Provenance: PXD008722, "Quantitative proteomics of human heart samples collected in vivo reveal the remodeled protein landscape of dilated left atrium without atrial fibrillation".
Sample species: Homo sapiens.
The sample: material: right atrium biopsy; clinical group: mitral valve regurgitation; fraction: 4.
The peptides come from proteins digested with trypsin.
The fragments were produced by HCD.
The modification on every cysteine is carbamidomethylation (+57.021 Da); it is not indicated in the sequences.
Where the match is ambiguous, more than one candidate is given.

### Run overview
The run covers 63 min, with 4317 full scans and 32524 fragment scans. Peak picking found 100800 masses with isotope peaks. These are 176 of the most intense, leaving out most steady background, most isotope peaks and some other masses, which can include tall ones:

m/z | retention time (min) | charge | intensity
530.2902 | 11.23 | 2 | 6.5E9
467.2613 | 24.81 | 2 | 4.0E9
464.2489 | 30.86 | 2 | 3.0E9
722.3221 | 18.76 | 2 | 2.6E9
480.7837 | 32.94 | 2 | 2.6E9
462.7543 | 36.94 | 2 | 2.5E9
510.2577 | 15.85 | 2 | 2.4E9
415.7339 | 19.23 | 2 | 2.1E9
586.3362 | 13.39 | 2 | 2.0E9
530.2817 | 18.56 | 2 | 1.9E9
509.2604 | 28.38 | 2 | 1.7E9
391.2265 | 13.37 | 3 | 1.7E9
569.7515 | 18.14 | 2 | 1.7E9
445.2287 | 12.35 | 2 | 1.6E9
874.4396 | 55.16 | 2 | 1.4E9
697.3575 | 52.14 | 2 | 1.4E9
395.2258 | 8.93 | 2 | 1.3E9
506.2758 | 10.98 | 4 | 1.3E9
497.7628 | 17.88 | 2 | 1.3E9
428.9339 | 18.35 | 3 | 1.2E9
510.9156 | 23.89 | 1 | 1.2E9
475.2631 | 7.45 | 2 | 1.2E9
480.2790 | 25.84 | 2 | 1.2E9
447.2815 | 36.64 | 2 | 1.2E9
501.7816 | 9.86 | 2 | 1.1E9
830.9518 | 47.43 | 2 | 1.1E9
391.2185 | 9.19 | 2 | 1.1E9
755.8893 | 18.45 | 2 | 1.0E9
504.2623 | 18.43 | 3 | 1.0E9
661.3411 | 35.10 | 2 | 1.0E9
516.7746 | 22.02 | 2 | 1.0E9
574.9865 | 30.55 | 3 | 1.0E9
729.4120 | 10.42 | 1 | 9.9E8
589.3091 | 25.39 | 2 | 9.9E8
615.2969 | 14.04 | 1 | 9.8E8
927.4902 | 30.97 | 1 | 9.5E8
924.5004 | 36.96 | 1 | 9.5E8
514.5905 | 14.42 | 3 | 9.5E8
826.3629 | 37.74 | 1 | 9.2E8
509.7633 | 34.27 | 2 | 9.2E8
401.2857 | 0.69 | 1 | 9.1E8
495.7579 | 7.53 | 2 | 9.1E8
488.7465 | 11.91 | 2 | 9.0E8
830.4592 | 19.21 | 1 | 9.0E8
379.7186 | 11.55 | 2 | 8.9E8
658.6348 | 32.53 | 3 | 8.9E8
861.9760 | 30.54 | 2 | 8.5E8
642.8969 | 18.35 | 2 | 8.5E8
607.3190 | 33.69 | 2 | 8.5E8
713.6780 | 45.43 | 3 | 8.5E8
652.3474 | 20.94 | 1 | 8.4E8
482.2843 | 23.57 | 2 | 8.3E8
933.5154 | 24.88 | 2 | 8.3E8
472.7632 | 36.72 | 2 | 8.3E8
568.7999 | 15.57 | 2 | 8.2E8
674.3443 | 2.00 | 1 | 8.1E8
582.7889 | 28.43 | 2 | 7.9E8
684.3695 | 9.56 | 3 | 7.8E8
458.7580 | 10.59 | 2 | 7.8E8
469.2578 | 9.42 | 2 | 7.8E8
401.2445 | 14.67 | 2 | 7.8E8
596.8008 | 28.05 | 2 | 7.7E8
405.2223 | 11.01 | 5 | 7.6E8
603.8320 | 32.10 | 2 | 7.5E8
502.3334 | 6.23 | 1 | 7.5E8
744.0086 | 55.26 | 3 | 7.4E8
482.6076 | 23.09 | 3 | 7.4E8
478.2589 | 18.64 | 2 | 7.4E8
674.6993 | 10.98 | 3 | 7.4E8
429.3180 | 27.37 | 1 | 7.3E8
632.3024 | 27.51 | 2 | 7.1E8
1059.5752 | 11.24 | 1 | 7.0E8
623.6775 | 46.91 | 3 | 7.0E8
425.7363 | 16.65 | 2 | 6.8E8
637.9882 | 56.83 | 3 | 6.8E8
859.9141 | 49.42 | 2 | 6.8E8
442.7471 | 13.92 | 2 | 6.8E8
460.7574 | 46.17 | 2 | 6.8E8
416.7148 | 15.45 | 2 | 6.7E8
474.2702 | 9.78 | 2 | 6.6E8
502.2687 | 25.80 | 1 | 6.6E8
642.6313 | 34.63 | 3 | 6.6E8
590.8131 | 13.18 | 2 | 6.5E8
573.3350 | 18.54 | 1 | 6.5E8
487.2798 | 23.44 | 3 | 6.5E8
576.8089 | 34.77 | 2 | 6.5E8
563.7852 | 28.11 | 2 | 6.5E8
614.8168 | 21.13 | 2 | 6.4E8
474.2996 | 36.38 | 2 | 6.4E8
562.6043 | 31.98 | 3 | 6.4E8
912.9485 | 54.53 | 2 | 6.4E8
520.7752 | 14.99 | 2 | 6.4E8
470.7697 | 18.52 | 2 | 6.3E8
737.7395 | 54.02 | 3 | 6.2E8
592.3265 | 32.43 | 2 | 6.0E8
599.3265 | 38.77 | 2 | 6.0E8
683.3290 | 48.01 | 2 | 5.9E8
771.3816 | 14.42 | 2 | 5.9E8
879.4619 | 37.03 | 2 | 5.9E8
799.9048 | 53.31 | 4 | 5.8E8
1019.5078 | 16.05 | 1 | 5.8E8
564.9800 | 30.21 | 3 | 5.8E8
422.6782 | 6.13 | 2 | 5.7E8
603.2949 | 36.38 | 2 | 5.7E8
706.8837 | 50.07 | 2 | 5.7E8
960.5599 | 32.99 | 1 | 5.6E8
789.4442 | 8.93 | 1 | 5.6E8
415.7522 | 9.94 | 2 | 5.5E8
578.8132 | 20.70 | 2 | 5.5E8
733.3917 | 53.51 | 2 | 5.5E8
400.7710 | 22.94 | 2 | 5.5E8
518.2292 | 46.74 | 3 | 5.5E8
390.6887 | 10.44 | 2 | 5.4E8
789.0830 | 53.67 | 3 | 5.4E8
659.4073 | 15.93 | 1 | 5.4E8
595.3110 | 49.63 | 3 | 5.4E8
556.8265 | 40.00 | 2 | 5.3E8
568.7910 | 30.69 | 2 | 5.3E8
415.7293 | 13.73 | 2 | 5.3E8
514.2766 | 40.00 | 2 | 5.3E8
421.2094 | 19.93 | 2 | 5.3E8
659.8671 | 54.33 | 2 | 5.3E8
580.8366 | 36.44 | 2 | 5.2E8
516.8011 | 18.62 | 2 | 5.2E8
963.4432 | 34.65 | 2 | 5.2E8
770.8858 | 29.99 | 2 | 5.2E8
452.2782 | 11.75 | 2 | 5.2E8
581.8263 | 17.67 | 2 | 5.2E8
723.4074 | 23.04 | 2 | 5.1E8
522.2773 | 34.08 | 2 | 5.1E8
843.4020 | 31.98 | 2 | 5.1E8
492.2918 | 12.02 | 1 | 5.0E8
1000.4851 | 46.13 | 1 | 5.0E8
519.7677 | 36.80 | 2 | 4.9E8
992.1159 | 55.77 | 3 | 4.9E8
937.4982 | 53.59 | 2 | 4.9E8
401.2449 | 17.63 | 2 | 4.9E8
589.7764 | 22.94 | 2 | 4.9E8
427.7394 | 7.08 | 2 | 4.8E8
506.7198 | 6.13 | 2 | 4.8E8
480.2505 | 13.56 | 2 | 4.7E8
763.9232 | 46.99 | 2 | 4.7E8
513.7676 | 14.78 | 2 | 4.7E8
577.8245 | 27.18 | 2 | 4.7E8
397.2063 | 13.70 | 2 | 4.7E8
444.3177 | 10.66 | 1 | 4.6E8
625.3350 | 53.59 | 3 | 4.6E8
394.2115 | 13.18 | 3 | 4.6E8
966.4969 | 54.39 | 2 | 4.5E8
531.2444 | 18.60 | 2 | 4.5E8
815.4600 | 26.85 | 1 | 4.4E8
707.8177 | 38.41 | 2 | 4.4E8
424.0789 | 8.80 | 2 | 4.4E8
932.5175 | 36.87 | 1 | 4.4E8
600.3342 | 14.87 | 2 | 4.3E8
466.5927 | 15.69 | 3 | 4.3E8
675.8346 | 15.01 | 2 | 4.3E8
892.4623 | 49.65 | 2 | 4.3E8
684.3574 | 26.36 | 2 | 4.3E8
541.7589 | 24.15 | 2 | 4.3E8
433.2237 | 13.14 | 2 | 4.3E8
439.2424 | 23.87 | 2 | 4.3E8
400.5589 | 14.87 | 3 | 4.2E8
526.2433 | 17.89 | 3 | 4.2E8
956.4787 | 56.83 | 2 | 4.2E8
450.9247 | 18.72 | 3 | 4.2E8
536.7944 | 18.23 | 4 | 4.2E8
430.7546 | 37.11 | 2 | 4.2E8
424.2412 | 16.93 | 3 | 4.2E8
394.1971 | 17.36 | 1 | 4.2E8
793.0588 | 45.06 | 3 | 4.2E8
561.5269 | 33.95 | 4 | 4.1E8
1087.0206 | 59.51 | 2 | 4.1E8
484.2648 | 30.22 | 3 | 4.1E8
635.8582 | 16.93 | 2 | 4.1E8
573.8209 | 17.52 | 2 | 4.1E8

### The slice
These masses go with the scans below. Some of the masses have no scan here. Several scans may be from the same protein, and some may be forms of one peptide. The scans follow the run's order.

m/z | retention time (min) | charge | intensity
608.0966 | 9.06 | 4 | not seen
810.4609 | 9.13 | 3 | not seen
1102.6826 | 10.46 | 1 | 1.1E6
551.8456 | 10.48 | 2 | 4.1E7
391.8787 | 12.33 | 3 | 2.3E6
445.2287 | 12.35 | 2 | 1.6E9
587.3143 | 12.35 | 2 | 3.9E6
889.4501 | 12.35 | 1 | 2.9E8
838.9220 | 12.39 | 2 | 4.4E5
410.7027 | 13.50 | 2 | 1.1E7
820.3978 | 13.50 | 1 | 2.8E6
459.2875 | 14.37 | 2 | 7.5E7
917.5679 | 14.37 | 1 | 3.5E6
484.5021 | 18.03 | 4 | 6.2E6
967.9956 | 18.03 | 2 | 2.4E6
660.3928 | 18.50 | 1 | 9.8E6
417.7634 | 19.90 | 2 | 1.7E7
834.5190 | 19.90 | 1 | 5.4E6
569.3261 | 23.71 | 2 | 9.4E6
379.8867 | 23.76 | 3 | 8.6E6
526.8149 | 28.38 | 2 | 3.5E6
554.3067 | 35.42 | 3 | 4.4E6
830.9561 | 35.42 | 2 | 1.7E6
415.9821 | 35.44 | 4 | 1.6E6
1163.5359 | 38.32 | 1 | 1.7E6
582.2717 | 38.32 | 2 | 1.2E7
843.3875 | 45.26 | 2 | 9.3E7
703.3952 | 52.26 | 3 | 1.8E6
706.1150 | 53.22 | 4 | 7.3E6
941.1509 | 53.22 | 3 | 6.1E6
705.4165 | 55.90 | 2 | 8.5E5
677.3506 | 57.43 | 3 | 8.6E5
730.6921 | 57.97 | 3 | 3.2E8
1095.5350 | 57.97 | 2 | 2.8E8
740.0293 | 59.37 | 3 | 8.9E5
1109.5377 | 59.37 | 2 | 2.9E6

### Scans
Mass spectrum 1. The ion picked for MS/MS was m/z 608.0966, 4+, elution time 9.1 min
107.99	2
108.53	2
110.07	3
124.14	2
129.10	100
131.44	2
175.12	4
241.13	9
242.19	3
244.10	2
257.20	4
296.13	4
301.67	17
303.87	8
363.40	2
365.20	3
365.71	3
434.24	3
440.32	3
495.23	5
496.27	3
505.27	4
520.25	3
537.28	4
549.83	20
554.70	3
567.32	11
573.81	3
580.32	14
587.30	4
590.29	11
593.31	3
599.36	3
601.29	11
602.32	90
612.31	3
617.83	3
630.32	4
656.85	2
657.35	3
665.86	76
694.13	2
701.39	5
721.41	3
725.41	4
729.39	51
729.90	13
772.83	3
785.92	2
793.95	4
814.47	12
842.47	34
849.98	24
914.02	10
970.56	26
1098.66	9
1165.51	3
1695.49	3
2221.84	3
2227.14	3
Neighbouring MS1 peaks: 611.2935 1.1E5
Rank 1: TRPSSTVIKKPSGGSSKKPATSAR via the M+1 peak - 0.99
From: Heterochromatin protein 1-binding protein 3 (HP1BP3, Q5SSJ5)
Assigned peaks: 175.12 is y1, 241.13 is b2-NH3, 242.19 is int. IK, 257.20 is int. KK, 301.67 is y6(2+), 365.20 is b7(2+), 365.71 is y7(2+), 434.24 is y4, 505.27 is y5, 549.83 is b10(2+), 573.81 is y12(2+), 602.32 is y6, 612.31 is b6-H2O, 630.32 is b6, 656.85 is y14-H2O(2+), 657.35 is y14-H2O(2+) iso1, 665.86 is y14(2+), 701.39 is a7, 729.39 is b7, 729.90 is y15(2+), 785.92 is b16(2+), 793.95 is y16(2+), 814.47 is a8, 842.47 is b8, 849.98 is b17(2+), 914.02 is b18(2+), 970.56 is b9, 1098.66 is b10

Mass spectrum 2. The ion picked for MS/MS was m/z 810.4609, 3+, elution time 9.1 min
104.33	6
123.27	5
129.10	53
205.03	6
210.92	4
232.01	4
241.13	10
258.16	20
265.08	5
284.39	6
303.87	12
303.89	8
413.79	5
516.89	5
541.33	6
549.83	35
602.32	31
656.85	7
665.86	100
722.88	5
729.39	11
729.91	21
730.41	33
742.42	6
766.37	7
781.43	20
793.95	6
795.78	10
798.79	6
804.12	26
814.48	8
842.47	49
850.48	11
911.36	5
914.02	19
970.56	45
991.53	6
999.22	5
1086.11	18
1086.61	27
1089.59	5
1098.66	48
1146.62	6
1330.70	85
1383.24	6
Rank 1: TRPSSTVIKKPSGGSSKKPATSAR via the M+1 peak - 0.90
From: Heterochromatin protein 1-binding protein 3 (HP1BP3, Q5SSJ5)
Assigned peaks: 241.13 is b2-NH3, 258.16 is b2, 549.83 is b10(2+), 602.32 is y6, 656.85 is y14-H2O(2+), 665.86 is y14(2+), 729.39 is b7, 729.91 is y15(2+), 730.41 is y15(2+) iso1, 742.42 is b15(2+), 793.95 is y16(2+), 804.12 is parent-H2O(3+), 814.48 is a8, 842.47 is b8, 850.48 is y17(2+), 914.02 is b18(2+), 970.56 is b9, 1086.11 is y22(2+), 1086.61 is y22(2+) iso1, 1089.59 is y11, 1098.66 is b10, 1146.62 is y12, 1330.70 is y14

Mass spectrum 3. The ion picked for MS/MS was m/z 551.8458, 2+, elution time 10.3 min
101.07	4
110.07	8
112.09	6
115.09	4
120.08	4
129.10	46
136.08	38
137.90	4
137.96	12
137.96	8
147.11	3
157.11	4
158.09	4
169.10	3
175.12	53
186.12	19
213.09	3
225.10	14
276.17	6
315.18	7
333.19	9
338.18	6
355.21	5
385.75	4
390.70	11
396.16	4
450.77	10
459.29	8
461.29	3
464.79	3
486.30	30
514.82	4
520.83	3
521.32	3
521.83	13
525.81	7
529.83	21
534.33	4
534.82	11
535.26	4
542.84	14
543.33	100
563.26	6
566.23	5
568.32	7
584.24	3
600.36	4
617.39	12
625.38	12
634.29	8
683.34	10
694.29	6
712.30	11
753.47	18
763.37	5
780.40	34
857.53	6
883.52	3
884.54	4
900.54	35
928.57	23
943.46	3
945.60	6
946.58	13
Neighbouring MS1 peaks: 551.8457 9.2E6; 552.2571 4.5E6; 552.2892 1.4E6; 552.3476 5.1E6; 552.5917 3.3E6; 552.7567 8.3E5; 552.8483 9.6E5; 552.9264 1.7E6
Rank 1: GKFKRPTLR - 0.99
From: Troponin I, cardiac muscle (TNNI3, P19429)
Assigned peaks: 112.09 is immonium R-NH3, 120.08 is immonium F, 157.11 is y1-H2O, 158.09 is y1-NH3, 169.10 is b2-NH3, 175.12 is y1, 186.12 is b2, 276.17 is int. KF, 315.18 is b3-H2O, 333.19 is b3, 355.21 is int. RPT, 385.75 is y6(2+), 450.77 is y7-NH3(2+), 459.29 is y7(2+), 461.29 is b4, 464.79 is b8(2+), 486.30 is y4, 514.82 is y8-NH3(2+), 542.84 is parent-H2O(2+), 543.33 is parent-NH3(2+), 600.36 is b5-NH3, 617.39 is b5, 625.38 is y5-NH3, 753.47 is y6-NH3, 900.54 is y7-NH3, 928.57 is b8

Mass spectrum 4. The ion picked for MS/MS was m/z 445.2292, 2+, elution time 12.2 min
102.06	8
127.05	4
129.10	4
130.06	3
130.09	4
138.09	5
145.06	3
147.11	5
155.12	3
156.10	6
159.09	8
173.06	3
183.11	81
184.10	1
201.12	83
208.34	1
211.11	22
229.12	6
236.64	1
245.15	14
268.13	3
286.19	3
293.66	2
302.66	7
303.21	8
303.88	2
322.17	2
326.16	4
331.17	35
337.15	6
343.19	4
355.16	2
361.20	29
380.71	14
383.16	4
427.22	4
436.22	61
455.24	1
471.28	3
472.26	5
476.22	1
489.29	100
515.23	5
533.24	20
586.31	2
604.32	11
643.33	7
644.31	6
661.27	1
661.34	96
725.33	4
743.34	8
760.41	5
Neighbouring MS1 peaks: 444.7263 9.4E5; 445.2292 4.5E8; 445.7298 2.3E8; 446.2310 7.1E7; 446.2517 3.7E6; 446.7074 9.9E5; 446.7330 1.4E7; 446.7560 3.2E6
Rank 1: EVGDWRK - 0.99
From: Troponin I, cardiac muscle (TNNI3, P19429) (or a close relative)
Assigned peaks: 102.06 is a1, 129.10 is y1-H2O, 130.09 is y1-NH3, 145.06 is int. GD-CO, 147.11 is y1, 159.09 is immonium W, 173.06 is int. GD, 201.12 is a2, 211.11 is b2-H2O, 229.12 is b2, 268.13 is b3-H2O, 286.19 is y2-NH3, 293.66 is y4-H2O(2+), 302.66 is y4(2+), 303.21 is y2, 322.17 is y5-H2O(2+), 331.17 is y5(2+), 343.19 is int. WR, 380.71 is y6(2+), 383.16 is b4-H2O, 436.22 is parent-H2O(2+), 471.28 is y3-H2O, 472.26 is y3-NH3, 489.29 is y3, 515.23 is int. GDWR, 586.31 is y4-H2O, 604.32 is y4, 643.33 is y5-H2O, 644.31 is y5-NH3, 661.34 is y5, 725.33 is b6-H2O, 743.34 is b6, 760.41 is y6

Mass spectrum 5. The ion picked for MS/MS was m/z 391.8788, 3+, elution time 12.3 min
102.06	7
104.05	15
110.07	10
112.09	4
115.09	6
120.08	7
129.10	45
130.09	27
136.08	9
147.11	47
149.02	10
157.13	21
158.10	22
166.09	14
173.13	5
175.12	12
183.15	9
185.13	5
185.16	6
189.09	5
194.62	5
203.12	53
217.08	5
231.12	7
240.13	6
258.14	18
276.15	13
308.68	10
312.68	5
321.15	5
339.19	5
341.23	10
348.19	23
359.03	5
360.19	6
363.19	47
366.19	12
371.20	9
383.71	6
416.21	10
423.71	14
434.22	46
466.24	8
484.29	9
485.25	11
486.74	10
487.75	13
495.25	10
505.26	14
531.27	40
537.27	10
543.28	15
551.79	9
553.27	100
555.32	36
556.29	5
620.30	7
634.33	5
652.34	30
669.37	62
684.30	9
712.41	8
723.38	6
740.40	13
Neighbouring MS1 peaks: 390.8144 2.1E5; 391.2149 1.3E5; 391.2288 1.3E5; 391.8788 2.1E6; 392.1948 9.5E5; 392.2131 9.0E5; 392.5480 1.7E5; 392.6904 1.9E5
Rank 1: ALRVDNAASEK - 0.99
From: Cleavage stimulation factor subunit 2 (CSTF2, P33240) (or a close relative)
Assigned peaks: 102.06 is immonium E, 112.09 is immonium R-NH3, 129.10 is y1-H2O, 130.09 is y1-NH3, 147.11 is y1, 157.13 is a2, 185.13 is b2, 189.09 is int. SE-CO, 217.08 is int. SE, 258.14 is y2-H2O, 276.15 is y2, 341.23 is b3, 363.19 is y3, 371.20 is int. RVD, 416.21 is y4-H2O, 434.22 is y4, 484.29 is int. LRVD, 485.25 is int. RVDN, 486.74 is y9-NH3(2+), 495.25 is y9(2+), 505.26 is y5, 543.28 is y10-NH3(2+), 551.79 is y10(2+), 555.32 is b5, 652.34 is b6-NH3, 669.37 is b6, 712.41 is a7, 723.38 is b7-NH3, 740.40 is b7

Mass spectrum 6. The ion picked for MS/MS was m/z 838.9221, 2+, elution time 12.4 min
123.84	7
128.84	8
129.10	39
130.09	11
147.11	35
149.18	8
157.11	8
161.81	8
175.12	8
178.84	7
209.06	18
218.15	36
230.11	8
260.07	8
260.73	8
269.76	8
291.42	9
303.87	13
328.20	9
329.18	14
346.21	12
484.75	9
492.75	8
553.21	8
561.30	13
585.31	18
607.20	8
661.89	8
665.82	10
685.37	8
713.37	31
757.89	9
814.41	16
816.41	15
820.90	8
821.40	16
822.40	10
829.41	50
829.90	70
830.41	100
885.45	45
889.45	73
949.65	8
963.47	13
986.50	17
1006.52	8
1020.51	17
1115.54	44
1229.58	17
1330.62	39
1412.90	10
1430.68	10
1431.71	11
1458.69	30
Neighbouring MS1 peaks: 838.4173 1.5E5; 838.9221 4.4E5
Rank 1: RNNSLQTATENTQAK via the M+1 peak - 0.99
From: a variant or close relative of FK506-binding protein 15 (FKBP15, Q5T1M5)
Assigned peaks: 129.10 is y1-H2O, 130.09 is y1-NH3, 147.11 is y1, 218.15 is y2, 230.11 is int. QT, 328.20 is y3-H2O, 329.18 is y3-NH3, 346.21 is y3, 484.75 is b9-H2O(2+), 561.30 is y5, 585.31 is b5, 665.82 is b12(2+), 713.37 is b6, 814.41 is b7, 829.41 is parent-H2O(2+), 829.90 is parent-NH3(2+), 830.41 is parent-NH3(2+) iso1, 885.45 is b8, 963.47 is y9, 986.50 is b9, 1115.54 is b10, 1229.58 is b11, 1330.62 is b12, 1430.68 is a13, 1458.69 is b13

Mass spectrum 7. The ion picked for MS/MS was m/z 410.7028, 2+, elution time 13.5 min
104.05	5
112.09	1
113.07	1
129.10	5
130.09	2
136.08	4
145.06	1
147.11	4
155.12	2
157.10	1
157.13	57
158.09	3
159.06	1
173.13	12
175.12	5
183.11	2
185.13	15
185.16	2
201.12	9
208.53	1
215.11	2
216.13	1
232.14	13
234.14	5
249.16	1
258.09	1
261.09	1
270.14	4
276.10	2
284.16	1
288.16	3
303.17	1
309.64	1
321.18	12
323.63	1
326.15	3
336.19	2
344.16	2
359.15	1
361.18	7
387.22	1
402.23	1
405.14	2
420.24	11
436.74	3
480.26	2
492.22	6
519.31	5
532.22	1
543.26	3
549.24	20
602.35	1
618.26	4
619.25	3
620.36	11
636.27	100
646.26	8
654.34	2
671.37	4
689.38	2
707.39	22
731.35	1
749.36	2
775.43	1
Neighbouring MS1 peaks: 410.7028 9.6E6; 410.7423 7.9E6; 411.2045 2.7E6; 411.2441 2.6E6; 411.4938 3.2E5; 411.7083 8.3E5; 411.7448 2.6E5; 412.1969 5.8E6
Rank 1: ALSGMEGR - 0.99
From: Troponin I, cardiac muscle (TNNI3, P19429)
Assigned peaks: 104.05 is immonium M, 112.09 is immonium R-NH3, 145.06 is int. SG, 157.13 is a2, 158.09 is y1-NH3, 173.13 is int. LS-CO, 175.12 is y1, 183.11 is int. LS-H2O, 185.13 is b2, 201.12 is int. LS, 215.11 is y2-NH3, 232.14 is y2, 258.09 is int. SGM-H2O, 261.09 is int. ME, 276.10 is int. SGM, 309.64 is y6-H2O(2+), 344.16 is y3-NH3, 361.18 is y3, 405.14 is int. SGME, 492.22 is y4, 532.22 is y5-NH3, 549.24 is y5, 618.26 is y6-H2O, 619.25 is y6-NH3, 636.27 is y6, 731.35 is y7-H2O, 749.36 is y7

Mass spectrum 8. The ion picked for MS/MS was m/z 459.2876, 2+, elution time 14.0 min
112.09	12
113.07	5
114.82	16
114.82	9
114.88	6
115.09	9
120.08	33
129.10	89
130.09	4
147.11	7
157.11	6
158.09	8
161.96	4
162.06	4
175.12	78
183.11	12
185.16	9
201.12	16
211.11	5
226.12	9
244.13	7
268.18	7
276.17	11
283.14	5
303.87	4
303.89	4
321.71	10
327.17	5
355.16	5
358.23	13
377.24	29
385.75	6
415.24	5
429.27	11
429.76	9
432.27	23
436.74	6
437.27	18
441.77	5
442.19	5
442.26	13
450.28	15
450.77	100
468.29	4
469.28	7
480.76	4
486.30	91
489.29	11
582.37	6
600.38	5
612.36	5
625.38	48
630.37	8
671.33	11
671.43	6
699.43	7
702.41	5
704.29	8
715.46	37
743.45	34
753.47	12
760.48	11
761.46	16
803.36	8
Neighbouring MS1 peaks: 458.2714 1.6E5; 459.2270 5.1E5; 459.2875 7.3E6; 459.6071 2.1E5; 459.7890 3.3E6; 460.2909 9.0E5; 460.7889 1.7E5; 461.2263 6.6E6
Compared with scan 3, the neutral mass is about 185.12 Da lighter. The peaks in common include scan 3's y1, y4 and y6(2+). Moved by the same mass: scan 3's b4 to 276.17 (b2 here), b5 to 432.27 (b3 here), b8 to 743.45 (b6 here).
Rank 1: FKRPTLR - 0.98
From: Troponin I, cardiac muscle (TNNI3, P19429)
Assigned peaks: 112.09 is immonium R-NH3, 120.08 is immonium F, 157.11 is y1-H2O, 158.09 is y1-NH3, 175.12 is y1, 276.17 is b2, 321.71 is y5(2+), 377.24 is y6-NH3(2+), 385.75 is y6(2+), 415.24 is b3-NH3, 432.27 is b3, 450.28 is parent-H2O(2+), 450.77 is parent-NH3(2+), 468.29 is y4-H2O, 469.28 is y4-NH3, 486.30 is y4, 612.36 is b5-H2O, 625.38 is y5-NH3, 630.37 is b5, 715.46 is a6, 743.45 is b6, 753.47 is y6-NH3

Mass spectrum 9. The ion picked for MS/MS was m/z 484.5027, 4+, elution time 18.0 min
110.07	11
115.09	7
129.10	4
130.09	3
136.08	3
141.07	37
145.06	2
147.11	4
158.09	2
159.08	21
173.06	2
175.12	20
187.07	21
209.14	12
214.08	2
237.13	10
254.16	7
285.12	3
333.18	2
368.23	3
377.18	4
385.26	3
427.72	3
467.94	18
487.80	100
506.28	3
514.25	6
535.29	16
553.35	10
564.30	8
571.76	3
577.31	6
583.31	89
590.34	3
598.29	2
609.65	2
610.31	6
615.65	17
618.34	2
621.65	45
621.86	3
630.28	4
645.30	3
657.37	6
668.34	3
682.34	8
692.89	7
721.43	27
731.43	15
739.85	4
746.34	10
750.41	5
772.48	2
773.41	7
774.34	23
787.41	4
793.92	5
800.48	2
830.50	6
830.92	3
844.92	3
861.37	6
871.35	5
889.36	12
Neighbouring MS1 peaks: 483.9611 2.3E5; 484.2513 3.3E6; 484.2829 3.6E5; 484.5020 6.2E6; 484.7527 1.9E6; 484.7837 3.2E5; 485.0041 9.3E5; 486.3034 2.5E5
Rank 1: ADGSSDAAREPRPAPAPIR via the M+1 peak - 0.99
From: Troponin I, cardiac muscle (TNNI3, P19429)
Assigned peaks: 145.06 is int. GS, 158.09 is y1-NH3, 159.08 is a2, 173.06 is int. DG, 175.12 is y1, 187.07 is b2, 254.16 is int. PR, 368.23 is y3-NH3, 385.26 is y3, 467.94 is y13(3+), 487.80 is y9(2+), 506.28 is y14(3+), 535.29 is y15(3+), 553.35 is y5, 564.30 is y16(3+), 583.31 is y17(3+), 590.34 is int. PRPAPA, 621.65 is y18(3+), 621.86 is y11-NH3(2+), 657.37 is y12-NH3(2+), 692.89 is y13-NH3(2+), 721.43 is y7, 739.85 is b15(2+), 750.41 is y14-NH3(2+), 793.92 is y15-NH3(2+)

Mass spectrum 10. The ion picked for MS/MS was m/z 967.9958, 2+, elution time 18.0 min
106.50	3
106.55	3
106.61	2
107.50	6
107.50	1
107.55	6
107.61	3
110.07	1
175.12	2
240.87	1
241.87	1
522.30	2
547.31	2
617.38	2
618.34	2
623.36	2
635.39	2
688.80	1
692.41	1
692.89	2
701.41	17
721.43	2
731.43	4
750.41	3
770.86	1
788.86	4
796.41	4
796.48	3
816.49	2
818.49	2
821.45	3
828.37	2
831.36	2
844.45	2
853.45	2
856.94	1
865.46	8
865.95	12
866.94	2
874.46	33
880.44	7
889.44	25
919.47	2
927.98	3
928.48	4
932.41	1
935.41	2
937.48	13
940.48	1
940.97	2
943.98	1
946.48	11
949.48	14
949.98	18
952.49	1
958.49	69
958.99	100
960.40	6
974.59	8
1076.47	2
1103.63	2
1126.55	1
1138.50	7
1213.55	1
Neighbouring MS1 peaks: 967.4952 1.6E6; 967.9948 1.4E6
Rank 1: ADGSSDAAREPRPAPAPIR via the M+1 peak - 0.65
From: Troponin I, cardiac muscle (TNNI3, P19429), if the peptide is right
Assigned peaks: 175.12 is y1, 692.41 is y13-H2O(2+), 692.89 is y13-NH3(2+), 701.41 is y13(2+), 721.43 is y7, 750.41 is y14-NH3(2+), 831.36 is b9, 865.46 is y17-H2O(2+), 865.95 is y17-NH3(2+), 874.46 is y17(2+), 880.44 is b18(2+), 932.41 is a10, 958.49 is parent-H2O(2+), 958.99 is parent-NH3(2+), 960.40 is b10, 974.59 is y9, 1103.63 is y10, 1213.55 is b12

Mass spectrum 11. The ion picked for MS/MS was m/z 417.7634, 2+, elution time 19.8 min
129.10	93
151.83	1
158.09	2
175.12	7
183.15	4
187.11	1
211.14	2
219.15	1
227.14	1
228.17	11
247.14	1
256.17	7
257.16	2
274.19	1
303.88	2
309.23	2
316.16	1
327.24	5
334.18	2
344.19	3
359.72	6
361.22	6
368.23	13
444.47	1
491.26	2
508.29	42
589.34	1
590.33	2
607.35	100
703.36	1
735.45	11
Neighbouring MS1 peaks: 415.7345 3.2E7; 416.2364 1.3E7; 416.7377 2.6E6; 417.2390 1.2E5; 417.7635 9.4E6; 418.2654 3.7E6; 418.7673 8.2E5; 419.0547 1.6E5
Rank 1: VKVFSVR - 0.99
From: Electron transfer flavoprotein subunit alpha, mitochondrial (ETFA, P13804)
Assigned peaks: 158.09 is y1-NH3, 175.12 is y1, 187.11 is int. SV, 211.14 is b2-NH3, 219.15 is int. VF-CO, 228.17 is b2, 247.14 is int. VF, 257.16 is y2-NH3, 274.19 is y2, 309.23 is b3-H2O, 316.16 is int. VFS-H2O, 327.24 is b3, 334.18 is int. VFS, 344.19 is y3-NH3, 359.72 is y6-NH3(2+), 361.22 is y3, 368.23 is y6(2+), 491.26 is y4-NH3, 508.29 is y4, 589.34 is y5-H2O, 590.33 is y5-NH3, 607.35 is y5, 735.45 is y6

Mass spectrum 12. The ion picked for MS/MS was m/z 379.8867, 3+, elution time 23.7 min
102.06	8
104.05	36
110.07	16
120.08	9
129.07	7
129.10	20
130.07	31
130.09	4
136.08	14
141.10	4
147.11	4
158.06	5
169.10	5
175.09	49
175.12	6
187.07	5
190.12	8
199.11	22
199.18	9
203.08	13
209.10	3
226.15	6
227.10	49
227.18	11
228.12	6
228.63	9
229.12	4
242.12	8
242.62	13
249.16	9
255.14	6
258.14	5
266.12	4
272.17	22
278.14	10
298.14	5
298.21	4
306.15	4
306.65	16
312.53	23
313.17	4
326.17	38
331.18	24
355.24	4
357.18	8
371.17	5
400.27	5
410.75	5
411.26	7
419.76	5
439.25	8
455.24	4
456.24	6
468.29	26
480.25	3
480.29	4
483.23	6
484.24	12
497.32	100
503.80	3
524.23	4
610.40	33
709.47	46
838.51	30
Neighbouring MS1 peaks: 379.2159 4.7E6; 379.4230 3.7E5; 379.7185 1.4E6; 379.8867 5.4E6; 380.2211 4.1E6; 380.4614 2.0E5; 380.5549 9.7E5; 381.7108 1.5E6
Rank 1: MAPEVLPKPR - 0.99
From: Cytochrome c oxidase subunit 6C (COX6C, P09669)
Assigned peaks: 102.06 is immonium E, 104.05 is immonium M, 141.10 is int. AP-CO, 169.10 is int. AP, 175.09 is a2, 175.12 is y1, 199.11 is int. PE-CO, 203.08 is b2, 226.15 is int. PK, 227.10 is int. PE, 229.12 is int. EV, 249.16 is y4(2+), 255.14 is y2-NH3, 272.17 is y2, 298.14 is int. APE, 312.53 is y8(3+), 326.17 is int. PEV, 355.24 is y6(2+), 400.27 is y3, 410.75 is y7-H2O(2+), 419.76 is y7(2+), 439.25 is int. PEVL, 468.29 is y8(2+), 480.29 is y4-NH3, 497.32 is y4, 503.80 is y9(2+), 610.40 is y5, 709.47 is y6, 838.51 is y7

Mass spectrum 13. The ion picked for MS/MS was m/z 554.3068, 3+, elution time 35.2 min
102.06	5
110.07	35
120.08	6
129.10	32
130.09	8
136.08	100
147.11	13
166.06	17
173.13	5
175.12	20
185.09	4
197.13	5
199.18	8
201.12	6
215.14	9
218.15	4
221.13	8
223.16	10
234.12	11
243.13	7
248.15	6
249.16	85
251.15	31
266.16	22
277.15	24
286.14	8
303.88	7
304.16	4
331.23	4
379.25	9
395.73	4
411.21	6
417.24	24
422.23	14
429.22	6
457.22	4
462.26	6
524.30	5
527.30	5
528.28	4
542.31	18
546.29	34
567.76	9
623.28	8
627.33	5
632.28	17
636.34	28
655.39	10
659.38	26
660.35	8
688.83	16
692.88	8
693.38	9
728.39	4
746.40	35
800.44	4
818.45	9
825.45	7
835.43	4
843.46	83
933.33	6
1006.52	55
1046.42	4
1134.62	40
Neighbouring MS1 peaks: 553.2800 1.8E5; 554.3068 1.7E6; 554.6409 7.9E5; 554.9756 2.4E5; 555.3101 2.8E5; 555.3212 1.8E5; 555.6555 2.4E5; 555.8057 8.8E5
Rank 1: YIIHKYPSLELER - 0.99
From: Heterochromatin protein 1-binding protein 3 (HP1BP3, Q5SSJ5)
Assigned peaks: 102.06 is immonium E, 110.07 is immonium H, 136.08 is immonium Y, 173.13 is int. SL-CO, 175.12 is y1, 185.09 is int. PS, 201.12 is int. SL, 215.14 is int. LE-CO, 223.16 is int. IH-CO, 243.13 is int. LE, 249.16 is a2, 251.15 is int. IH, 266.16 is int. HK, 277.15 is b2, 304.16 is y2, 379.25 is int. IHK, 417.24 is y3, 422.23 is y7(2+), 429.22 is int. HKY, 462.26 is y11(3+), 527.30 is b4, 528.28 is y4-H2O, 542.31 is int. IHKY, 546.29 is y4, 627.33 is y10-H2O(2+), 636.34 is y10(2+), 655.39 is b5, 659.38 is y5, 692.88 is y11(2+), 693.38 is y11(2+) iso1, 728.39 is y6-H2O, 746.40 is y6, 800.44 is b6-H2O, 818.45 is b6, 825.45 is y7-H2O, 843.46 is y7, 1006.52 is y8, 1134.62 is y9

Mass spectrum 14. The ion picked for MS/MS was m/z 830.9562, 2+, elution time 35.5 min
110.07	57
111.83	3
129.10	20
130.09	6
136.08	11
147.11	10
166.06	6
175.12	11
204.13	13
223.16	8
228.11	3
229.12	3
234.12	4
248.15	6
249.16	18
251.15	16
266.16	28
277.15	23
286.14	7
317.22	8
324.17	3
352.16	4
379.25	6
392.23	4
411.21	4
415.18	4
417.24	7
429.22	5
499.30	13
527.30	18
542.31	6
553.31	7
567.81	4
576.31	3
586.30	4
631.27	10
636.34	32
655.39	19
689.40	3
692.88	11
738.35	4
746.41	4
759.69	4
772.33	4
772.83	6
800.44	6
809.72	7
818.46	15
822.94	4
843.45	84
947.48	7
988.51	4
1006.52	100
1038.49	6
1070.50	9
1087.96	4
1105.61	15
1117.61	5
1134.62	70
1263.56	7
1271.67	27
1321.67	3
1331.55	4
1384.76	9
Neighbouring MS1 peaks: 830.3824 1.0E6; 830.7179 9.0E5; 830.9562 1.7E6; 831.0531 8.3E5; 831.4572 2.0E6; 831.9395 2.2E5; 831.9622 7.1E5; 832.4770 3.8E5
The same neutral mass as scan 13, at another charge and at about the same time. The peaks in common include that scan's y1, y3, y6, y7, y8, y9, y10(2+) and y11(2+).
Rank 1: YIIHKYPSLELER - 0.99
From: Heterochromatin protein 1-binding protein 3 (HP1BP3, Q5SSJ5)
Assigned peaks: 110.07 is immonium H, 136.08 is immonium Y, 175.12 is y1, 223.16 is int. IH-CO, 249.16 is a2, 251.15 is int. IH, 266.16 is int. HK, 277.15 is b2, 379.25 is int. IHK, 417.24 is y3, 429.22 is int. HKY, 499.30 is a4, 527.30 is b4, 542.31 is int. IHKY, 567.81 is y9(2+), 636.34 is y10(2+), 655.39 is b5, 692.88 is y11(2+), 746.41 is y6, 800.44 is b6-H2O, 818.46 is b6, 843.45 is y7, 988.51 is y8-H2O, 1006.52 is y8, 1134.62 is y9, 1271.67 is y10, 1384.76 is y11

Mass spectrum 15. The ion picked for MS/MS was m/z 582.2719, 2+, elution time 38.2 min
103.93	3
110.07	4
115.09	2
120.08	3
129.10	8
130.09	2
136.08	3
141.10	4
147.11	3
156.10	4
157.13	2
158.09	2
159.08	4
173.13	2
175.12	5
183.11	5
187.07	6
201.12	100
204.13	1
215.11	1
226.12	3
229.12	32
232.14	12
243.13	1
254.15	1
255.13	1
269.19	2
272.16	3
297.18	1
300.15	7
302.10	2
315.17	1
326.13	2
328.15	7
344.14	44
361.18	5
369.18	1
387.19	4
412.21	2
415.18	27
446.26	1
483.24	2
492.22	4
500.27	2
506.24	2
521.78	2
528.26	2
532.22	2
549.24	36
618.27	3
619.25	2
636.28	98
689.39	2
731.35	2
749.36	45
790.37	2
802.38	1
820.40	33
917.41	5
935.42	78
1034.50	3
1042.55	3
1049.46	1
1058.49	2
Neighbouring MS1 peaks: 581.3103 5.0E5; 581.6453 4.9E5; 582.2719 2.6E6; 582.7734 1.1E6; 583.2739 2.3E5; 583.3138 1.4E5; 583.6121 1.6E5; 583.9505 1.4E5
Against scan 7, this peptide measures about 343.14 Da heavier. Shared peaks include scan 7's y1, y2, y3, y4, y5, y6 and y7. Shifted by that mass: scan 7's b2 to 528.26 (b5 here).
Rank 1: N(deam)IDALSGMEGR - 0.99
From: Troponin I, cardiac muscle (TNNI3, P19429)
Assigned peaks: 158.09 is y1-NH3, 159.08 is int. DA-CO, 175.12 is y1, 187.07 is int. DA, 201.12 is a2, 215.11 is y2-NH3, 229.12 is b2, 232.14 is y2, 254.15 is int. ALS-H2O, 272.16 is int. ALS, 300.15 is int. IDA, 326.13 is b3-H2O, 344.14 is b3, 361.18 is y3, 387.19 is a4, 415.18 is b4, 492.22 is y4, 500.27 is a5, 528.26 is b5, 532.22 is y5-NH3, 549.24 is y5, 618.27 is y6-H2O, 619.25 is y6-NH3, 636.28 is y6, 731.35 is y7-H2O, 749.36 is y7, 802.38 is y8-H2O, 820.40 is y8, 917.41 is y9-H2O, 935.42 is y9

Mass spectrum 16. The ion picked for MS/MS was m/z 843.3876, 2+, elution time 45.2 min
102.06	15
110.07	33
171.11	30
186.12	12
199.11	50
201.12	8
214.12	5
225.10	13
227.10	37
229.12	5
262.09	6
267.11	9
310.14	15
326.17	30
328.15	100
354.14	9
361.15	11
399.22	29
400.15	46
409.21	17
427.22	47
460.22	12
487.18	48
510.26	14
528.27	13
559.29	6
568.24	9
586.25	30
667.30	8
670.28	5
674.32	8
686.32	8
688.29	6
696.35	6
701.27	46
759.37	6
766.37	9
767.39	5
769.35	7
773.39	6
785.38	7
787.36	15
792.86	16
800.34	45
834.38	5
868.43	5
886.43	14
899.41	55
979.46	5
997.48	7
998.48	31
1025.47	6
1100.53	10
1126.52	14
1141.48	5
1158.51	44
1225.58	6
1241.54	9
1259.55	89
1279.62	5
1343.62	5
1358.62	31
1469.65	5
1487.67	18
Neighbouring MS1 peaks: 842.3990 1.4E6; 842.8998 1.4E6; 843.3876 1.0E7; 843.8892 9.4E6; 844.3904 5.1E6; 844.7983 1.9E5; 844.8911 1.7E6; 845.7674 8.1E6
Rank 1: unknown

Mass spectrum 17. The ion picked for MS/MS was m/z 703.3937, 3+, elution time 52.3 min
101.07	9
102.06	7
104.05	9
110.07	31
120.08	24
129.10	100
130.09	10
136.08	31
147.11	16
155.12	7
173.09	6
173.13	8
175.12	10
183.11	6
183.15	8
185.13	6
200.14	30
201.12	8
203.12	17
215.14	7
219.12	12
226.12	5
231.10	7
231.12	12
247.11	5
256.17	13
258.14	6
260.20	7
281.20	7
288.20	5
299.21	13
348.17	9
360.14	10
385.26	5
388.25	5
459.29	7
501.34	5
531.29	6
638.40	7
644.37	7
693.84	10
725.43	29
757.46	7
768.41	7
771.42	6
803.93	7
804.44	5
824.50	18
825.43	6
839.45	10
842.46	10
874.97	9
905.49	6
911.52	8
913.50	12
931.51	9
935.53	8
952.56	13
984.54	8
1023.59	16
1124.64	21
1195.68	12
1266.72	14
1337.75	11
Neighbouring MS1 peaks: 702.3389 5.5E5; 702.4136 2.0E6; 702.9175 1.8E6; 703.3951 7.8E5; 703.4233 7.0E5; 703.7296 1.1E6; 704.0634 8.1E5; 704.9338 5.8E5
Rank 1: AKVTEELAAATAQVSHLQLK - 0.99
From: FK506-binding protein 15 (FKBP15, Q5T1M5)
Assigned peaks: 101.07 is immonium Q, 102.06 is immonium E, 110.07 is immonium H, 129.10 is y1-H2O, 130.09 is y1-NH3, 147.11 is y1, 173.09 is int. AT, 173.13 is int. VT-CO, 183.11 is b2-NH3, 185.13 is int. LA, 200.14 is b2, 201.12 is int. VT, 231.10 is int. TE, 256.17 is int. LAA, 260.20 is y2, 281.20 is b3-H2O, 299.21 is b3, 360.14 is int. TEE, 388.25 is y3, 501.34 is y4, 638.40 is y5, 725.43 is y6, 771.42 is b7, 824.50 is y7, 825.43 is b8-NH3, 842.46 is b8, 905.49 is y17(2+), 913.50 is b9, 935.53 is y8-NH3, 952.56 is y8, 984.54 is b10, 1023.59 is y9, 1124.64 is y10, 1195.68 is y11, 1266.72 is y12, 1337.75 is y13

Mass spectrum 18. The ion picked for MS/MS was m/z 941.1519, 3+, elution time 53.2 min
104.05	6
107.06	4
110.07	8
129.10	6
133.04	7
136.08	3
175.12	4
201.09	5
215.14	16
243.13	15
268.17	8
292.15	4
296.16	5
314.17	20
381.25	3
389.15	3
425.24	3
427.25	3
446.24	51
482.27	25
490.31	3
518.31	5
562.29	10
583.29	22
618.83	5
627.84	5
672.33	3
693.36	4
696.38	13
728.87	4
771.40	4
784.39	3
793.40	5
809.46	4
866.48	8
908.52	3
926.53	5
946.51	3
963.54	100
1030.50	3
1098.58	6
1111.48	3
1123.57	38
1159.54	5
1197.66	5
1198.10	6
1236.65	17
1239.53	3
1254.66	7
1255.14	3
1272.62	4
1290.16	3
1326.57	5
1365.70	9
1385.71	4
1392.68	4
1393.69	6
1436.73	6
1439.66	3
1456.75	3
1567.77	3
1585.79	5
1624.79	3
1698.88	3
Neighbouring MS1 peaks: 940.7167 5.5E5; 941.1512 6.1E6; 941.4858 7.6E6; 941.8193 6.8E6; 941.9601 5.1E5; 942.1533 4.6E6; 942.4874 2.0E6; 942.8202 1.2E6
Rank 1: ELALGSNKLGDVGMAELCPGLLHPSSR - 0.99
From: Ribonuclease inhibitor (RNH1, P13489)
Assigned peaks: 104.05 is immonium M, 110.07 is immonium H, 133.04 is immonium C(cam), 175.12 is y1, 201.09 is int. AE, 215.14 is a2, 243.13 is b2, 268.17 is int. PGL, 292.15 is y5(2+), 296.16 is b3-H2O, 314.17 is b3, 381.25 is int. PGLL, 389.15 is int. GMAE, 427.25 is b4, 446.24 is y4, 482.27 is y9(2+), 518.31 is int. PGLLH, 562.29 is y10(2+), 583.29 is y5, 618.83 is y11(2+), 627.84 is b13(2+), 693.36 is b14(2+), 696.38 is y6, 728.87 is b15(2+), 784.39 is y14(2+), 793.40 is b16(2+), 809.46 is y7, 866.48 is y8, 908.52 is b9-H2O, 926.53 is b9, 946.51 is y9-NH3, 963.54 is y9, 1098.58 is b11, 1123.57 is y10, 1198.10 is y23(2+), 1236.65 is y11, 1254.66 is b13, 1290.16 is y25(2+), 1365.70 is y12, 1385.71 is b14, 1436.73 is y13, 1456.75 is b15, 1567.77 is y14, 1585.79 is b16, 1624.79 is y15, 1698.88 is b17

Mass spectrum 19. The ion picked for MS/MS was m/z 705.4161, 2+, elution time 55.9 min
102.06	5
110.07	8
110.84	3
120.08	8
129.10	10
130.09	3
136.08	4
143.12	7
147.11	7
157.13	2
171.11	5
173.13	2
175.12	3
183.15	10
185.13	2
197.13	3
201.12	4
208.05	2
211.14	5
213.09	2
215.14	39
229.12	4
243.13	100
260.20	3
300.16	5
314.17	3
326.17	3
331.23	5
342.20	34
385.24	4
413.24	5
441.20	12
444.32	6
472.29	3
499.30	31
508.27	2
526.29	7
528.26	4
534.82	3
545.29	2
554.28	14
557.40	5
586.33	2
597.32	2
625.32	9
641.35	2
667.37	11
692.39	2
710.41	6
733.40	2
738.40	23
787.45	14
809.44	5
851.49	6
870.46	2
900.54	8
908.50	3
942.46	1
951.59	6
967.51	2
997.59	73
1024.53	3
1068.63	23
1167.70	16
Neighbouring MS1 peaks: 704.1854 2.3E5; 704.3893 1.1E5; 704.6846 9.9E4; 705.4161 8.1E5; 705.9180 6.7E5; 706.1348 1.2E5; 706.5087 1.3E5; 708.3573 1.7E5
Rank 1: LEVAPIS(fo)DIIAIK - 0.75
From: Electron transfer flavoprotein subunit alpha, mitochondrial (ETFA, P13804), if the peptide is right
Assigned peaks: 102.06 is immonium E, 129.10 is y1-H2O, 130.09 is y1-NH3, 143.12 is int. VA-CO, 147.11 is y1, 157.13 is int. IA-CO, 171.11 is int. VA, 183.15 is int. PI-CO, 185.13 is int. IA, 201.12 is int. EV-CO, 211.14 is int. PI, 215.14 is a2, 229.12 is int. EV, 243.13 is b2, 260.20 is y2, 300.16 is int. EVA, 326.17 is int. PIS(fo), 331.23 is y3, 342.20 is b3, 385.24 is a4, 413.24 is b4, 441.20 is int. PIS(fo)D, 444.32 is y4, 499.30 is y9(2+), 534.82 is y10(2+), 554.28 is int. PIS(fo)DI, 557.40 is y5, 667.37 is int. PIS(fo)DII, 710.41 is a7, 738.40 is b7, 787.45 is y7, 900.54 is y8, 997.59 is y9, 1068.63 is y10, 1167.70 is y11

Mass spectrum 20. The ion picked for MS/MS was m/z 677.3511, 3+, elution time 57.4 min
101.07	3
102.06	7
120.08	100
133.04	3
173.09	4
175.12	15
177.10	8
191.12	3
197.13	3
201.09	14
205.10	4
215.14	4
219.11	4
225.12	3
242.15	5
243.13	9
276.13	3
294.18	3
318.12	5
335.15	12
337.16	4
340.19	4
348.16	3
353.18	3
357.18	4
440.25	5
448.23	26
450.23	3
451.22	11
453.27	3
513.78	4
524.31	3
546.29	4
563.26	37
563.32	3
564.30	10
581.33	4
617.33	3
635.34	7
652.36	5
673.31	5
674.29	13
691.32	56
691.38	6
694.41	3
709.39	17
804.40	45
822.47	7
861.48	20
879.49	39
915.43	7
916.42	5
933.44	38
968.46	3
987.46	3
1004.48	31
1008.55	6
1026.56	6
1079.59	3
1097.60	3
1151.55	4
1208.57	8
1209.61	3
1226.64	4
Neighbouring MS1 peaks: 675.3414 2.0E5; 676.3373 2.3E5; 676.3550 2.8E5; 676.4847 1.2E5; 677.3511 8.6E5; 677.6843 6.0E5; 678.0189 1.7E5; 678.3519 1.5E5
Rank 1: QPLELAGLGFAELQDLCR - 0.98
From: Troponin I, cardiac muscle (TNNI3, P19429)
Assigned peaks: 101.07 is a1, 102.06 is immonium E, 120.08 is immonium F, 133.04 is immonium C(cam), 173.09 is int. AE-CO, 175.12 is y1, 177.10 is int. GF-CO, 191.12 is int. FA-CO, 201.09 is int. AE, 205.10 is int. GF, 215.14 is int. LE-CO, 219.11 is int. FA, 225.12 is int. LE-H2O, 242.15 is int. LQ, 243.13 is int. LE, 276.13 is int. GFA, 318.12 is y2-NH3, 335.15 is y2, 337.16 is y5-H2O(2+), 340.19 is int. PLE, 348.16 is int. FAE, 357.18 is int. LQD, 448.23 is y3, 450.23 is b4-H2O, 451.22 is b4-NH3, 453.27 is int. PLEL, 524.31 is int. PLELA, 563.26 is y4, 563.32 is b5-H2O, 564.30 is b5-NH3, 581.33 is b5, 635.34 is b6-NH3, 652.36 is b6, 673.31 is y5-H2O, 674.29 is y5-NH3, 691.32 is y5, 691.38 is b7-H2O, 709.39 is b7, 804.40 is y6, 822.47 is b8, 861.48 is b9-H2O, 879.49 is b9, 915.43 is y7-H2O, 916.42 is y7-NH3, 933.44 is y7, 987.46 is y8-NH3, 1004.48 is y8, 1008.55 is b10-H2O, 1026.56 is b10, 1079.59 is b11-H2O, 1097.60 is b11, 1151.55 is y9, 1208.57 is y10, 1209.61 is b12-NH3, 1226.64 is b12

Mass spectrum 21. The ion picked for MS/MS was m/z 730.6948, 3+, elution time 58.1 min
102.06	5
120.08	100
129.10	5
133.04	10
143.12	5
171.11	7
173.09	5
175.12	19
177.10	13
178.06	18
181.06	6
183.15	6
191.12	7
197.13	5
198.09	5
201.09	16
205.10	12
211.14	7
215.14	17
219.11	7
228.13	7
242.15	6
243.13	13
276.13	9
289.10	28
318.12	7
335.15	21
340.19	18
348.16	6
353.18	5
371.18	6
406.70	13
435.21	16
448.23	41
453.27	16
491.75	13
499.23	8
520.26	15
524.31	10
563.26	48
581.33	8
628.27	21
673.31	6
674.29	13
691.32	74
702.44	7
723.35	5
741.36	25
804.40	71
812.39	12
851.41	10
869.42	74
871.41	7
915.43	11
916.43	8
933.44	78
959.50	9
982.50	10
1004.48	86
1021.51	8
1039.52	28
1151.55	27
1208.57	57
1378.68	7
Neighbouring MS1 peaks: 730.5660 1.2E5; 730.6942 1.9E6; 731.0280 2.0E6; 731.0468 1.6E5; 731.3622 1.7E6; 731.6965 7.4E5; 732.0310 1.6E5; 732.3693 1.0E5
Compared with scan 20, this peptide measures about 160.03 Da heavier. Recurring here: scan 20's y3, y4, y5, y6, y7, y8, y9 and y10. Shifted by that mass: that scan's b5 to 741.36 (b6 here), b6 to 812.39 (b7 here), b7 to 869.42 (b8 here), b8 to 982.50 (b9 here), b9 to 1039.52 (b10 here).
Rank 1: CQPLELAGLGFAELQDLCR - 0.99
From: Troponin I, cardiac muscle (TNNI3, P19429)
Assigned peaks: 102.06 is immonium E, 120.08 is immonium F, 133.04 is a1, 143.12 is int. GL-CO, 171.11 is int. GL, 173.09 is int. AE-CO, 175.12 is y1, 177.10 is int. GF-CO, 183.15 is int. PL-CO, 191.12 is int. FA-CO, 201.09 is int. AE, 205.10 is int. GF, 211.14 is int. PL, 215.14 is int. LE-CO, 219.11 is int. FA, 228.13 is int. GLG, 242.15 is int. LQ, 243.13 is int. LE, 276.13 is int. GFA, 289.10 is b2, 318.12 is y2-NH3, 335.15 is y2, 340.19 is int. PLE, 348.16 is int. FAE, 448.23 is y3, 453.27 is int. PLEL, 499.23 is b4, 524.31 is int. PLELA, 563.26 is y4, 581.33 is int. PLELAG, 628.27 is b5, 673.31 is y5-H2O, 674.29 is y5-NH3, 691.32 is y5, 723.35 is b6-H2O, 741.36 is b6, 804.40 is y6, 812.39 is b7, 851.41 is b8-H2O, 869.42 is b8, 915.43 is y7-H2O, 933.44 is y7, 982.50 is b9, 1004.48 is y8, 1021.51 is b10-H2O, 1039.52 is b10, 1151.55 is y9, 1208.57 is y10, 1378.68 is y12

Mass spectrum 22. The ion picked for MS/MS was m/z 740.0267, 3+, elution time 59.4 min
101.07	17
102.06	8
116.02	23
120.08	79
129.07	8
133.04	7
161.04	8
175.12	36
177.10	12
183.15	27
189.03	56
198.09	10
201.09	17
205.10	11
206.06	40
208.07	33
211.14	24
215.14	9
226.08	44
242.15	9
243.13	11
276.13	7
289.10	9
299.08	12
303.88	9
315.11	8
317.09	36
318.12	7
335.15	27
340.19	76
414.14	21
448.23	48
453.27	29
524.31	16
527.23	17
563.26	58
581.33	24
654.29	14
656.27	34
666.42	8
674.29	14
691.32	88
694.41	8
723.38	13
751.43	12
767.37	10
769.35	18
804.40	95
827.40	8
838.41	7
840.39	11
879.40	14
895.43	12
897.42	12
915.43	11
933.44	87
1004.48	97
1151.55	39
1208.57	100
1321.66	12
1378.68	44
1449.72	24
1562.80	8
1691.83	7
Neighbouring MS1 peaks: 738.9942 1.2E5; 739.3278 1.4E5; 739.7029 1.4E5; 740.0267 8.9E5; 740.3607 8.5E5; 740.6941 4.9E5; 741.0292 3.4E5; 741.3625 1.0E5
Against scan 21, the neutral mass is about 28.00 Da heavier. The peaks in common include scan 21's y4, y5, y6, y7, y8, y9, y10 and y12. Moved by the same mass: scan 21's b2 to 317.09, b4 to 527.23, b5 to 656.27, b6 to 769.35, b7 to 840.39.
Rank 1: (fo)-CQPLELAGLGFAELQDLCR - 0.90
From: Troponin I, cardiac muscle (TNNI3, P19429)
Assigned peaks: 101.07 is immonium Q, 102.06 is immonium E, 120.08 is immonium F, 129.07 is int. AG, 133.04 is immonium C(cam), 161.04 is a1, 175.12 is y1, 177.10 is int. GF-CO, 183.15 is int. PL-CO, 189.03 is b1, 201.09 is int. AE, 205.10 is int. GF, 211.14 is int. PL, 215.14 is int. LE-CO, 242.15 is int. LQ, 243.13 is int. LE, 276.13 is int. GFA, 289.10 is a2, 299.08 is b2-H2O, 317.09 is b2, 318.12 is y2-NH3, 335.15 is y2, 340.19 is int. PLE, 414.14 is b3, 448.23 is y3, 453.27 is int. PLEL, 524.31 is int. PLELA, 527.23 is b4, 563.26 is y4, 581.33 is int. PLELAG, 656.27 is b5, 674.29 is y5-NH3, 691.32 is y5, 769.35 is b6, 804.40 is y6, 840.39 is b7, 879.40 is b8-H2O, 897.42 is b8, 915.43 is y7-H2O, 933.44 is y7, 1004.48 is y8, 1151.55 is y9, 1208.57 is y10, 1321.66 is y11, 1378.68 is y12, 1449.72 is y13, 1562.80 is y14, 1691.83 is y15

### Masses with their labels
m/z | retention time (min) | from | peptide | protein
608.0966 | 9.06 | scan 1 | TRPSSTVIKKPSGGSSKKPATSAR via the M+1 peak | HP1BP3
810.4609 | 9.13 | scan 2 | TRPSSTVIKKPSGGSSKKPATSAR via the M+1 peak | HP1BP3
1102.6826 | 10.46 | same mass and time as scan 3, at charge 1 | GKFKRPTLR | TNNI3
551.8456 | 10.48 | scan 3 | GKFKRPTLR | TNNI3
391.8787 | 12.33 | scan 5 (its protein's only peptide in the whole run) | ALRVDNAASEK | CSTF2 (or a close relative) (rests on one peptide)
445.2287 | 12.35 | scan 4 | EVGDWRK | TNNI3 (or a close relative)
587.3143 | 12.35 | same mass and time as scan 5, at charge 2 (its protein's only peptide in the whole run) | ALRVDNAASEK | CSTF2 (or a close relative) (rests on one peptide)
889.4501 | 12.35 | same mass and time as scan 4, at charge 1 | EVGDWRK | TNNI3 (or a close relative)
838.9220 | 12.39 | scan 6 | RNNSLQTATENTQAK via the M+1 peak | a variant or close relative of FKBP15
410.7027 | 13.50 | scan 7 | ALSGMEGR | TNNI3
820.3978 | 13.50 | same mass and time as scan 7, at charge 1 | ALSGMEGR | TNNI3
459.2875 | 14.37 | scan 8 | FKRPTLR | TNNI3
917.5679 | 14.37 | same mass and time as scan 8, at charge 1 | FKRPTLR | TNNI3
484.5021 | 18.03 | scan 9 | ADGSSDAAREPRPAPAPIR via the M+1 peak | TNNI3
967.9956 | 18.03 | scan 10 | ADGSSDAAREPRPAPAPIR via the M+1 peak (uncertain) | TNNI3, if the peptide is right
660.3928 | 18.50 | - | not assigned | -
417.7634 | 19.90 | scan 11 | VKVFSVR | ETFA
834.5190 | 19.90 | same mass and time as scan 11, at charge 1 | VKVFSVR | ETFA
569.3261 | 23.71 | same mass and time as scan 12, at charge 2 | MAPEVLPKPR | COX6C
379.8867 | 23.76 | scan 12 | MAPEVLPKPR | COX6C
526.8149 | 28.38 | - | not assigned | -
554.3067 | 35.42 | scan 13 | YIIHKYPSLELER | HP1BP3
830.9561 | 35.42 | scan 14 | YIIHKYPSLELER | HP1BP3
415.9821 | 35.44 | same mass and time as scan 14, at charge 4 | YIIHKYPSLELER | HP1BP3
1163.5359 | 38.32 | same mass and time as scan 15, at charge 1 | N(deam)IDALSGMEGR | TNNI3
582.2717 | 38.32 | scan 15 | N(deam)IDALSGMEGR | TNNI3
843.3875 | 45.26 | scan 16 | not assigned | -
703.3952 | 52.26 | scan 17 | AKVTEELAAATAQVSHLQLK | FKBP15
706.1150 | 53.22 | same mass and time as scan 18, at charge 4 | ELALGSNKLGDVGMAELCPGLLHPSSR | RNH1
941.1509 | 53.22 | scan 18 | ELALGSNKLGDVGMAELCPGLLHPSSR | RNH1
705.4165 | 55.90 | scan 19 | LEVAPIS(fo)DIIAIK (uncertain) | ETFA, if the peptide is right
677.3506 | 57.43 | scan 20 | QPLELAGLGFAELQDLCR | TNNI3
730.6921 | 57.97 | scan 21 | CQPLELAGLGFAELQDLCR | TNNI3
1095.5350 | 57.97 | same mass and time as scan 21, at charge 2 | CQPLELAGLGFAELQDLCR | TNNI3
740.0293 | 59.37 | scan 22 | (fo)-CQPLELAGLGFAELQDLCR | TNNI3
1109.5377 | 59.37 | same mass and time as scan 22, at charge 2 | (fo)-CQPLELAGLGFAELQDLCR | TNNI3

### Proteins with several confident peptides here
- Scans 1, 2, 13 and 14: 2 peptides of Heterochromatin protein 1-binding protein 3 (HP1BP3, Q5SSJ5). These scans cover residues 186-198 and 509-532 of its 553 residues.
- Scans 3, 4, 7, 8, 9, 15, 20, 21 and 22: 8 peptides of Troponin I, cardiac muscle (TNNI3, P19429). These scans cover residues 2-20, 80-98, 137-145 and 187-204 of its 210 residues. 1 of the peptides could also come from a close relative. Scan 10 may belong here too.
- Scans 6 and 17: 2 peptides of FK506-binding protein 15 (FKBP15, Q5T1M5) or of its close relatives.